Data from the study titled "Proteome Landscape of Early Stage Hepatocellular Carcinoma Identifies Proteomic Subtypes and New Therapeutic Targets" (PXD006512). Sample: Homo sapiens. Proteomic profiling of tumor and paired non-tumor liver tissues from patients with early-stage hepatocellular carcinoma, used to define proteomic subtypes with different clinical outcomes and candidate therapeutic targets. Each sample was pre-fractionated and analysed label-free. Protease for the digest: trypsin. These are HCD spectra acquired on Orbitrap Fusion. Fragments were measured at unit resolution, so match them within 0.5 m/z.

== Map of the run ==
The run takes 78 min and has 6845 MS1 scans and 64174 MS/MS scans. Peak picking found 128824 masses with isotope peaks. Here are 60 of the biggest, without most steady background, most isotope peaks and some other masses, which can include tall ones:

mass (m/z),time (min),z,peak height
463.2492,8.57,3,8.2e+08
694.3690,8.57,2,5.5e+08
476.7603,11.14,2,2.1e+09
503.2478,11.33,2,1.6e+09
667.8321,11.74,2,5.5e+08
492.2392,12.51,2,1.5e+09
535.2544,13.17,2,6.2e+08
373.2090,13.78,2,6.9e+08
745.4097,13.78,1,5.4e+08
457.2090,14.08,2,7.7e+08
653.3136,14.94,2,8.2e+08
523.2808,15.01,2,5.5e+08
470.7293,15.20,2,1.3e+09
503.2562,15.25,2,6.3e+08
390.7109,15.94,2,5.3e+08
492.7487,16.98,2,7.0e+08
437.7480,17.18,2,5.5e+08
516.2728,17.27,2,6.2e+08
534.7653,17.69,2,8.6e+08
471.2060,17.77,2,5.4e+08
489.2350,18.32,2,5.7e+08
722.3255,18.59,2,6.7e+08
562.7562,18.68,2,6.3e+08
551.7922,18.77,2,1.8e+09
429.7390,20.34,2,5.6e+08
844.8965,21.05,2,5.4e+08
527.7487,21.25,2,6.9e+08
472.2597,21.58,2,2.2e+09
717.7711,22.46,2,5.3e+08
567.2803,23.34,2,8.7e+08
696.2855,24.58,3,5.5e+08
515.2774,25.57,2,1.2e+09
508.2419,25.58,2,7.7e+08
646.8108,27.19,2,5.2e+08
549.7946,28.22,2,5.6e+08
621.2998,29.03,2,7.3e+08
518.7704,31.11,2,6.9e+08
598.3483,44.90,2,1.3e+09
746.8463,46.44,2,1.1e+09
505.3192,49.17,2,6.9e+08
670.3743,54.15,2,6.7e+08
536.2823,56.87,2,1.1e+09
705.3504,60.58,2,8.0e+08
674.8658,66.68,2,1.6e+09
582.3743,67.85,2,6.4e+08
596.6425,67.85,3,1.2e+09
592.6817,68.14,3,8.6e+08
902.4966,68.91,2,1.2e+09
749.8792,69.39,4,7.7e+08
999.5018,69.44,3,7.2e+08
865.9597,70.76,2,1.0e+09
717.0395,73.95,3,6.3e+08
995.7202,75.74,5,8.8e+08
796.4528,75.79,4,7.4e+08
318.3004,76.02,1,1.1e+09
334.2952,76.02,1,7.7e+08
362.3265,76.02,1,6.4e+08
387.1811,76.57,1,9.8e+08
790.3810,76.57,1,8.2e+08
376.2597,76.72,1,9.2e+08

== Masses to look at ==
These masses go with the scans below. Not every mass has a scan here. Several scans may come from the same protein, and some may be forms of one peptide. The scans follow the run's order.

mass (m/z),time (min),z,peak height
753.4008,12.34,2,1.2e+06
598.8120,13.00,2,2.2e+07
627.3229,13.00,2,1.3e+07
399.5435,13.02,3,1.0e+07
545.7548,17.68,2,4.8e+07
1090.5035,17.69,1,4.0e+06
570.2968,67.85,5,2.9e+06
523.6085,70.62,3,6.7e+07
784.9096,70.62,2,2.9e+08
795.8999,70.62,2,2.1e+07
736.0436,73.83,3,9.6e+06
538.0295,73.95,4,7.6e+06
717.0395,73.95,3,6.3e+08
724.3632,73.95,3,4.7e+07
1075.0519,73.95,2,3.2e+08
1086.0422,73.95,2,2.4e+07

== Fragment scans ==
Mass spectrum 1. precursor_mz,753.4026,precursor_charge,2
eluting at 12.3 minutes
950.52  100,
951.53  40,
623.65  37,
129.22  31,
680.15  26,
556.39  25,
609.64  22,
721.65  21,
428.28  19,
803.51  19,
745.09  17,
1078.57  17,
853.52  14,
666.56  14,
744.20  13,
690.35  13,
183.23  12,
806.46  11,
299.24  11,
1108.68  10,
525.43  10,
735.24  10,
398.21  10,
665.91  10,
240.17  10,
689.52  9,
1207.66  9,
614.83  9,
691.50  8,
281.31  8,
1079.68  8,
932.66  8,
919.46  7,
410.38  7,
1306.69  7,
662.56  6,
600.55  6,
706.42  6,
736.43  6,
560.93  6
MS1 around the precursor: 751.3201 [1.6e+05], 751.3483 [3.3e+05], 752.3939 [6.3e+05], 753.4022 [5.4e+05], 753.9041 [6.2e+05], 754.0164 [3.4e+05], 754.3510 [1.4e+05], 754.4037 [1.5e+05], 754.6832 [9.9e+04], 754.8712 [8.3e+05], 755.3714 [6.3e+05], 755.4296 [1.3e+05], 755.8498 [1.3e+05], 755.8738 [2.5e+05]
ID: KAVEKPPQTEHIE
Estimated probability: 99%
Competing matches: none in contention
Protein: Liver carboxylesterase 1 (CES1, P23141)
Peak labels:
ion	m/z
b2-NH3	183.23
b3-H2O	281.31
b3	299.24
y3	398.21
b4-H2O	410.38
b4	428.28
b5	556.39
b11++	623.65
b12++	680.15
y12++	689.52
parent-H2O++	744.20
y7	853.52
y8-H2O	932.66
y8	950.52
y8 13C	951.53
y9	1078.57
y9 13C	1079.68
b10	1108.68
y10	1207.66
y11	1306.69

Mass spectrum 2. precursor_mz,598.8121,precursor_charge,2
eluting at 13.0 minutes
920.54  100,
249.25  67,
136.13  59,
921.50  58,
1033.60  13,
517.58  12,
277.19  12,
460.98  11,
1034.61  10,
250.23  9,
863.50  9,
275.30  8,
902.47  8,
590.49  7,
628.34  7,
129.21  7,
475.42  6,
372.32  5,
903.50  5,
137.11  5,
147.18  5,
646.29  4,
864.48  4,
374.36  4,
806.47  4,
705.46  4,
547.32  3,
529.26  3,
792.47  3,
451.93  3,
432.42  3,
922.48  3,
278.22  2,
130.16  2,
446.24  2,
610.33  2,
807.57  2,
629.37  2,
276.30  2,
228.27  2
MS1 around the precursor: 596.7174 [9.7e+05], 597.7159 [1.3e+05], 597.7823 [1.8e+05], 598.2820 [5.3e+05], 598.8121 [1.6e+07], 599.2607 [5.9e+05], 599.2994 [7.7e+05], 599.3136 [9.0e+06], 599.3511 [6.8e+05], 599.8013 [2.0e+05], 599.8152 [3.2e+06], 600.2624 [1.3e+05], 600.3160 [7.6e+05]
ID: YLGGTDDTVKK
Estimated probability: 99%
Competing matches: none in contention
Protein: Liver carboxylesterase 1 (CES1, P23141)
Peak labels:
ion	m/z
y1-H2O	129.21
y1	147.18
a2	249.25
y2	275.30
b2	277.19
y3	374.36
y8++	432.42
y9++	460.98
y4	475.42
y10++	517.58
y6	705.46
y7	806.47
y7 13C	807.57
y8	863.50
y8 13C	864.48
y9-H2O	902.47
y9	920.54
y9 13C	921.50
b9	922.48
y10	1033.60
y10 13C	1034.61

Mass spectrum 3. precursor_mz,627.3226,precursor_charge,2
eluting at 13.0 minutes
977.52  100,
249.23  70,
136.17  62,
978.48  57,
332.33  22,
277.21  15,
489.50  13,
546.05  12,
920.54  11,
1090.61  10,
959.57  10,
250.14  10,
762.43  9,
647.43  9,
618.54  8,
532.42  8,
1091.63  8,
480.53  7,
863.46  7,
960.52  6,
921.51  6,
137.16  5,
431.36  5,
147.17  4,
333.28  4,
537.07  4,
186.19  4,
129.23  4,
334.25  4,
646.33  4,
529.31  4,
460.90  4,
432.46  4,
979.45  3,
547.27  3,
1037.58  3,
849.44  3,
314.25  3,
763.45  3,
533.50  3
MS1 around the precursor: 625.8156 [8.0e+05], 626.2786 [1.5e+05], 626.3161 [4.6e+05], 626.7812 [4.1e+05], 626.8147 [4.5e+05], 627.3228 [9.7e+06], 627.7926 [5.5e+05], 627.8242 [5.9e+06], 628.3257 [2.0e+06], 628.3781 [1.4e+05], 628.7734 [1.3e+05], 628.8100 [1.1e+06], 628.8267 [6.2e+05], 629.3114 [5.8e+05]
Compared with scan 2, the neutral mass is about 57.02 Da heavier. The peaks in common include that scan's b2 and y1. Shifted by that mass: that scan's y2 to 332.33, y3 to 431.36, y4 to 532.42, y6 to 762.43, y7 to 863.46.
ID: YLGGTDDTVK[+57.0215]K
Estimated probability: 75%
Competing matches: none of these, 25%
Protein: Liver carboxylesterase 1 (CES1, P23141), if the peptide is right
Peak labels:
ion	m/z
y1-H2O	129.23
y1	147.17
a2	249.23
b2	277.21
y2-H2O	314.25
y2	332.33
b3	334.25
y3	431.36
y8++	460.90
y9++	489.50
y4	532.42
y4 13C	533.50
y10++	546.05
parent-H2O++	618.54
y5	647.43
y6	762.43
y6 13C	763.45
y7	863.46
y8	920.54
y8 13C	921.51
y9-H2O	959.57
y9	977.52
y9 13C	978.48
y10	1090.61
y10 13C	1091.63

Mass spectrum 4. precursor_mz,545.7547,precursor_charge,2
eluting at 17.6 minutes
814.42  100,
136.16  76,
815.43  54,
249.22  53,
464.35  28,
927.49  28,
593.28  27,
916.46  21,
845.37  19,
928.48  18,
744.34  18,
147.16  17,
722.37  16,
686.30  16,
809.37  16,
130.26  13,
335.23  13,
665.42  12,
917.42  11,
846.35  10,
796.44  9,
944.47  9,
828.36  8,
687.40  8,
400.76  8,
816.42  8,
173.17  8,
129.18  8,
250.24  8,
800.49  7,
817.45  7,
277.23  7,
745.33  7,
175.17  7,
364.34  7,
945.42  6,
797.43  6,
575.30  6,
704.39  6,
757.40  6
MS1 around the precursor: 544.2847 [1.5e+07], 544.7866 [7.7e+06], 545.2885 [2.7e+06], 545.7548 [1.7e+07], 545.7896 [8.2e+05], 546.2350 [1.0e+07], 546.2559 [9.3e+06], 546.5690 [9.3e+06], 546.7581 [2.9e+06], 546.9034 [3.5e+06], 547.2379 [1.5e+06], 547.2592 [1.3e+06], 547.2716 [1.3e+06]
Against scan 2, the neutral mass is about 106.11 Da lighter. Recurring here: that scan's b2 and y1. Moved by the same mass: that scan's y8 to 757.40 (y7 here), y9 to 814.42 (y8 here), y10 to 927.49 (y9 here).
ID: YLGGTDDTVK plus a sodium ion in place of a proton (+21.982 Da), site not determined
Estimated probability: 90%
Competing matches: none in contention
Protein: Liver carboxylesterase 1 (CES1, P23141)
Peak labels:
ion	m/z
y1-H2O	129.18
y1	147.16
a2	249.22
b2	277.23
y9++ or a5	464.35
b7	744.34
b7 13C	745.33
y7	757.40
y8-H2O	796.44
y8	814.42
y8 13C	815.43
b8	845.37
b8 13C	846.35
a9	916.46
y9	927.49
y9 13C	928.48
b9	944.47
b9 13C	945.42

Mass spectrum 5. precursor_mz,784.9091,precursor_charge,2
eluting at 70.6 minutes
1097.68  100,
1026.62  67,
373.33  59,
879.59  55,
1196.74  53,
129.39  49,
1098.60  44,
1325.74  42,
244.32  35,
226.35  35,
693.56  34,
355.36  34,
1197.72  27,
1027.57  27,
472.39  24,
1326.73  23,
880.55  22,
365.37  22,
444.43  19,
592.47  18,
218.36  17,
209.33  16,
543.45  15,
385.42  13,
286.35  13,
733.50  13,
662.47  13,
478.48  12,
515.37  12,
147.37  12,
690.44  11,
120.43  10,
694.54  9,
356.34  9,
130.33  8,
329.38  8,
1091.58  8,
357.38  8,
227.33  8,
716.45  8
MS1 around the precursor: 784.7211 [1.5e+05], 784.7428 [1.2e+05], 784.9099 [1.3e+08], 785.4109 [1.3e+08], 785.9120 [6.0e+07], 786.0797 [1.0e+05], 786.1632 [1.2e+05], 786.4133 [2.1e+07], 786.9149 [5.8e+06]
ID: DKEVAFWTNLFAK
Estimated probability: 99%
Competing matches: none in contention
Protein: Liver carboxylesterase 1 (CES1, P23141)
Peak labels:
ion	m/z
y1	147.37
y2	218.36
b2-H2O	226.35
b2	244.32
b3-H2O	355.36
y3	365.37
b3	373.33
a4	444.43
b4	472.39
y4	478.48
a5	515.37
b5	543.45
y5	592.47
a6	662.47
b6	690.44
y6	693.56
y6 13C	694.54
y7	879.59
y7 13C	880.55
y8	1026.62
y8 13C	1027.57
b9	1091.58
y9	1097.68
y9 13C	1098.60
y10	1196.74
y10 13C	1197.72
y11	1325.74
y11 13C	1326.73

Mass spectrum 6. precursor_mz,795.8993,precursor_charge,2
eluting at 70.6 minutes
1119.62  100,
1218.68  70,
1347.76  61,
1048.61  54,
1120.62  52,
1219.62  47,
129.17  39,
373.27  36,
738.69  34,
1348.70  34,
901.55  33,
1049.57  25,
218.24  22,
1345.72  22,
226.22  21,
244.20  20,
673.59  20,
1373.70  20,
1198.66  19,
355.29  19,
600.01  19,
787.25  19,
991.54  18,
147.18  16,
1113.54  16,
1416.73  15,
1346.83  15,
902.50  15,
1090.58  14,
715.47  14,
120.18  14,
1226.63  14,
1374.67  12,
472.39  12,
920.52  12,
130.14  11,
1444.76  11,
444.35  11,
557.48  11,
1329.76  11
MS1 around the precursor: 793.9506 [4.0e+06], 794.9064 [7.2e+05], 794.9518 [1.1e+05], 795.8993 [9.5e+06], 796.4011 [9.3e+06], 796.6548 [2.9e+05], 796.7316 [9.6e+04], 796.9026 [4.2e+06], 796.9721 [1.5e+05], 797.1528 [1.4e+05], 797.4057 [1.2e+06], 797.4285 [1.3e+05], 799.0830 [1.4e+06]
ID: no confident match

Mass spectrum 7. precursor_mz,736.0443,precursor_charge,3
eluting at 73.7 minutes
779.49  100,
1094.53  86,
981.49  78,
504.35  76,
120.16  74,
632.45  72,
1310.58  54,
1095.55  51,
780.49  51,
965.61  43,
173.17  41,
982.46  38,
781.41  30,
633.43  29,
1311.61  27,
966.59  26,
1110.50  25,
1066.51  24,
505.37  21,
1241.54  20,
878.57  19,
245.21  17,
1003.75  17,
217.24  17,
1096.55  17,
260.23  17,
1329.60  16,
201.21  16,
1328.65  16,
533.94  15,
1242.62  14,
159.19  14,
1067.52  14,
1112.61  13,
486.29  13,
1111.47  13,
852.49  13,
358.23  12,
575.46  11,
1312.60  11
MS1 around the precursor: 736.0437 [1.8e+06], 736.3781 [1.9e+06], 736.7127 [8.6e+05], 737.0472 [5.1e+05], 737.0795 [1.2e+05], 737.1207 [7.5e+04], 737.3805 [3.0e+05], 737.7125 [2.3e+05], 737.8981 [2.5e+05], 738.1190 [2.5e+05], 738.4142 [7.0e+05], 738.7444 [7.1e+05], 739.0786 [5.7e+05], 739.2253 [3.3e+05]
ID: TVIGDH[+57.0215]GDELFSVFGAPFLK
Estimated probability: 60%
Competing matches: TVIGDHGD[+57.0215]ELFSVFGAPFLK, 5%; TVIGD[+57.0215]HGDELFSVFGAPFLK, 5%; none of these, 30%
Protein: Liver carboxylesterase 1 (CES1, P23141), if the peptide is right
Peak labels (top candidate):
ion	m/z
imm F	120.16
a2	173.17
b2	201.21
y2	260.23
b5	486.29
y4	504.35
y4 13C	505.37
y5	575.46
y6	632.45
y6 13C	633.43
y7	779.49
y7 13C	780.49
y8	878.57
y9	965.61
y9 13C	966.59
b9	981.49
b9 13C	982.46
y18++	1003.75
b10	1094.53
b10 13C	1095.55
y10	1112.61
b11	1241.54
b11 13C	1242.62
b12	1328.65
b12 13C	1329.60

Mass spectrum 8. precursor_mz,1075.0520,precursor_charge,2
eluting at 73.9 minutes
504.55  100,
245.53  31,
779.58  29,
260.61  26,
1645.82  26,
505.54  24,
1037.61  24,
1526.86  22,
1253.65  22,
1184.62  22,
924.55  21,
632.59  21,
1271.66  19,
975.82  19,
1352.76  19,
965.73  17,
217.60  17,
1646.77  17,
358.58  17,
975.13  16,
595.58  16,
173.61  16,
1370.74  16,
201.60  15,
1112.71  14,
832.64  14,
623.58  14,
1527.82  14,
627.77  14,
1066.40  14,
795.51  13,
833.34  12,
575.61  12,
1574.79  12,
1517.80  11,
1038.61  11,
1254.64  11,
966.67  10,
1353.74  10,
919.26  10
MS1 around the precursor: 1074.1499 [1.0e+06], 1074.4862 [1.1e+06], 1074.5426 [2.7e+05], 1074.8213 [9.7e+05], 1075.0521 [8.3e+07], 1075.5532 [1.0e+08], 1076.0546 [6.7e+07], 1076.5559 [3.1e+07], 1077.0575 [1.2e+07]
ID: TVIGDHGDELFSVFGAPFLK
Estimated probability: 99%
Competing matches: none in contention
Protein: Liver carboxylesterase 1 (CES1, P23141)
Peak labels:
ion	m/z
y4	504.55
y4 13C	505.54
y5	575.61
a6	595.58
b6	623.58
y6	632.59
y7	779.58
b8	795.51
y15++	832.64
b9	924.55
y9	965.73
y9 13C	966.67
y18++	975.13
b10	1037.61
b10 13C	1038.61
parent-H2O++	1066.40
y10	1112.71
b11	1184.62
b12-H2O	1253.65
b12-H2O 13C	1254.64
b12	1271.66
b13-H2O	1352.76
b13-H2O 13C	1353.74
b13	1370.74
b14	1517.80
y14	1526.86
y14 13C	1527.82
b15	1574.79
b16	1645.82
b16 13C	1646.77

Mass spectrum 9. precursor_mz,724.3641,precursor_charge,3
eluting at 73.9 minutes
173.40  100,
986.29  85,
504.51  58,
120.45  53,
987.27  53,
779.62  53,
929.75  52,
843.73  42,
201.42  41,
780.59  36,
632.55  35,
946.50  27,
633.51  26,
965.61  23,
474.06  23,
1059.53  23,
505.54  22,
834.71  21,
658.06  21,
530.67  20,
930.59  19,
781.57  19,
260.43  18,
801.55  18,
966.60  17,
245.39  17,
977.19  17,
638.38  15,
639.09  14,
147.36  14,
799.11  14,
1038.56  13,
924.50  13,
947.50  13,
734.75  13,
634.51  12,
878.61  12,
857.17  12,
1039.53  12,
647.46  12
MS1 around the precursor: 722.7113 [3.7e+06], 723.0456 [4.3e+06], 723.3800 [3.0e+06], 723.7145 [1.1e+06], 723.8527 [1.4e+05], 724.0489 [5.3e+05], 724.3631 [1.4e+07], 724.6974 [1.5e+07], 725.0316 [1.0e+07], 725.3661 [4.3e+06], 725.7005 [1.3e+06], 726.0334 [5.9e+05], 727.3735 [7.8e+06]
Against scan 8, the neutral mass is about 21.98 Da heavier. Shared peaks include scan 8's y4, y6, y7 and y9. Shifted by that mass, divided by the ion's charge: that scan's b9 to 946.50, b10 to 1059.53, y15++ to 843.73, y18++ to 986.29.
ID: TVIGDHGDELFSVFGAPFLK plus a sodium ion in place of a proton (+21.982 Da), site not determined
Estimated probability: 90%
Competing matches: none in contention
Protein: Liver carboxylesterase 1 (CES1, P23141)
Peak labels:
ion	m/z
imm F	120.45
y1	147.36
a2	173.40
b2	201.42
y2	260.43
b9++	474.06
y4	504.51
y4 13C	505.54
b10++	530.67
y6	632.55
b12++	647.46
y18+++	658.06
y7	779.62
b15++	799.11
b16++ or y15-H2O++	834.71
y15++	843.73
y8	878.61
y17++	929.75
b9	946.50
b9 13C	947.50
y9	965.61
y9 13C	966.60
y18-H2O++	977.19
y18++	986.29
b10	1059.53

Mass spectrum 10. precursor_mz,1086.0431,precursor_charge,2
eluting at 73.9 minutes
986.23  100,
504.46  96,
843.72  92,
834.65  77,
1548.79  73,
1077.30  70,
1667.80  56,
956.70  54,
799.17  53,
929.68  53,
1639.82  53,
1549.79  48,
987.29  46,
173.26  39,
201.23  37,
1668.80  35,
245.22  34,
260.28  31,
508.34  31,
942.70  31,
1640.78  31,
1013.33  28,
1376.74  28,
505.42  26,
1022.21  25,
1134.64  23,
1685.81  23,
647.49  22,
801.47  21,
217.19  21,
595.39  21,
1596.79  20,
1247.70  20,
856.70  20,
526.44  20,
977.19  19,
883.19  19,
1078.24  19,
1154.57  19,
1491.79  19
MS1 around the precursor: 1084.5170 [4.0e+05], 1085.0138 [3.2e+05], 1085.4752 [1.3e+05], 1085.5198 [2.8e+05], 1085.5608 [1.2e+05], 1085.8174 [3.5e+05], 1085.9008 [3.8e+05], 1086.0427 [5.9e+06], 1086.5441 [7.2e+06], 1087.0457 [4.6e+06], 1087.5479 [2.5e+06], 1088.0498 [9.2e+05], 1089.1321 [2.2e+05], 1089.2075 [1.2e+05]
ID: no peptide assigned

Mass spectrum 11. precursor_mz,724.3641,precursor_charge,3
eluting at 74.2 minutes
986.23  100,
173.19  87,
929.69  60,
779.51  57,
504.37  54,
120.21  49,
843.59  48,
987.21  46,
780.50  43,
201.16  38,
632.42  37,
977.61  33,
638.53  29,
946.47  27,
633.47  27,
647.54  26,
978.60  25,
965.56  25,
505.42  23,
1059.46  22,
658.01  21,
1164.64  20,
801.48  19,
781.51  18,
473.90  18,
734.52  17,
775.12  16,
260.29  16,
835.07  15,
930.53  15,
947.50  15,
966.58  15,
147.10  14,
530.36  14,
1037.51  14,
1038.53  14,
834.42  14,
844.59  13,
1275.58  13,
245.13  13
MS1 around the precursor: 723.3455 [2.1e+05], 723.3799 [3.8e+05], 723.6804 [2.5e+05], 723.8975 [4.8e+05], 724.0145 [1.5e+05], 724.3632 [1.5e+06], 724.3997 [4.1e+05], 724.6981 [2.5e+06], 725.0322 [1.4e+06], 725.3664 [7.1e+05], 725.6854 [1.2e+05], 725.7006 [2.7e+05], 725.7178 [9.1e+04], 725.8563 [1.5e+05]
Same precursor as scan 9 and at about the same time. A modification may sit on another residue here, which would move the fragments between the two sites. Shared peaks include that scan's y4, y6, y7, y9, y15++, y17++, y18++ and y18+++.
ID: TVIGDHGDELFSVFGAPFLK and a sodium ion in place of a proton (+21.982 Da), position not fixed by the fragments
Estimated probability: 90%
Competing matches: none in contention
Protein: Liver carboxylesterase 1 (CES1, P23141)
Peak labels:
ion	m/z
imm F	120.21
y1	147.10
a2	173.19
b2	201.16
y2	260.29
b9++	473.90
y4	504.37
y4 13C	505.42
b10++	530.36
y6	632.42
b12-H2O++	638.53
b12++	647.54
y18+++	658.01
y14++	775.12
y7	779.51
b16++ or y15-H2O++	834.42
y15++	843.59
y17++	929.69
b9	946.47
b9 13C	947.50
y9	965.56
y9 13C	966.58
y18++	986.23
b10	1059.46
b12-H2O	1275.58

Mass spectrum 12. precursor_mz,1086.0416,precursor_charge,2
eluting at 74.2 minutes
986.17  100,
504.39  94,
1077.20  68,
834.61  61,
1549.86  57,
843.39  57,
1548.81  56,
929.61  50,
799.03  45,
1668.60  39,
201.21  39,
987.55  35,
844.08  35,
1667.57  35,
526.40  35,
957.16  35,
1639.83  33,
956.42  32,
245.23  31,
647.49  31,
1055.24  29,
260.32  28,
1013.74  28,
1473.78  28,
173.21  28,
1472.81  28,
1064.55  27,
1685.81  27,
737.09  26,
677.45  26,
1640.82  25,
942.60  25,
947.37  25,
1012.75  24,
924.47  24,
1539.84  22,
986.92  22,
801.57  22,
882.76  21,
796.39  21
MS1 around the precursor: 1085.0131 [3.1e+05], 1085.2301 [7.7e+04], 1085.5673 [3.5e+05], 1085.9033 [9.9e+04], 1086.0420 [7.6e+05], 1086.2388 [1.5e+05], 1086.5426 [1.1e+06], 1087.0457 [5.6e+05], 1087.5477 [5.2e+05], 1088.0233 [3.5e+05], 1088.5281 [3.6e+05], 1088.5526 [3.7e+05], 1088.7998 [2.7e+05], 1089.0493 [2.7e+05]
Same neutral mass as scan 9, in a different charge state and at about the same time. Recurring here: scan 9's b2, b12++, b15++, y2, y4, y15++, y17++ and y18++.
ID: TVIGDHGDELFSVFGAPFLK with a sodium ion in place of a proton (+21.982 Da) (unlocalised)
Estimated probability: 90%
Competing matches: none in contention
Protein: Liver carboxylesterase 1 (CES1, P23141)
Peak labels:
ion	m/z
a2	173.21
b2	201.21
y2	260.32
y4	504.39
b12++	647.49
b15++	799.03
b16++ or y15-H2O++	834.61
y15++	843.39
y17++	929.61
b18++	956.42
y18++	986.17
parent-H2O++	1077.20
y13-H2O	1473.78
b14	1539.84
y14	1548.81
y14 13C	1549.86
y15	1685.81

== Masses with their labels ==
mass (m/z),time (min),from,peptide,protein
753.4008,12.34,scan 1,KAVEKPPQTEHIE,CES1
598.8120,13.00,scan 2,YLGGTDDTVKK,CES1
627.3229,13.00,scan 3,YLGGTDDTVK[+57.0215]K (uncertain),"CES1, if the peptide is right"
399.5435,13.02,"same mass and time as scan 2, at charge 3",YLGGTDDTVKK,CES1
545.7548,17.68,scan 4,YLGGTDDTVK with a sodium ion in place of a proton (+21.982 Da); the site is not settled,CES1
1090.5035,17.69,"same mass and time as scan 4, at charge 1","YLGGTDDTVK plus a sodium ion in place of a proton (+21.982 Da), site not determined",CES1
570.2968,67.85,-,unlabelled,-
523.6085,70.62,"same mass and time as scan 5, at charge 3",DKEVAFWTNLFAK,CES1
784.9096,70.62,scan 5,DKEVAFWTNLFAK,CES1
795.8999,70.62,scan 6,unlabelled,-
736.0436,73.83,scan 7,TVIGDH[+57.0215]GDELFSVFGAPFLK (uncertain),"CES1, if the peptide is right"
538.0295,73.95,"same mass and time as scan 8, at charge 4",TVIGDHGDELFSVFGAPFLK,CES1
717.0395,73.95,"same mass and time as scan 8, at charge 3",TVIGDHGDELFSVFGAPFLK,CES1
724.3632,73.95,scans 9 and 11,"TVIGDHGDELFSVFGAPFLK and a sodium ion in place of a proton (+21.982 Da), position not fixed by the fragments",CES1
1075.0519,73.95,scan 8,TVIGDHGDELFSVFGAPFLK,CES1
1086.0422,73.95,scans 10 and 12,TVIGDHGDELFSVFGAPFLK + a sodium ion in place of a proton (+21.982 Da) (site open),CES1

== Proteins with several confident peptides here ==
- Scans 1, 2, 4, 5, 8, 9, 11 and 12: 5 peptides of Liver carboxylesterase 1 (CES1, P23141). These scans cover residues 403-413, 463-482 and 541-566 of its 567 residues. Scans 3 and 7 may belong here too.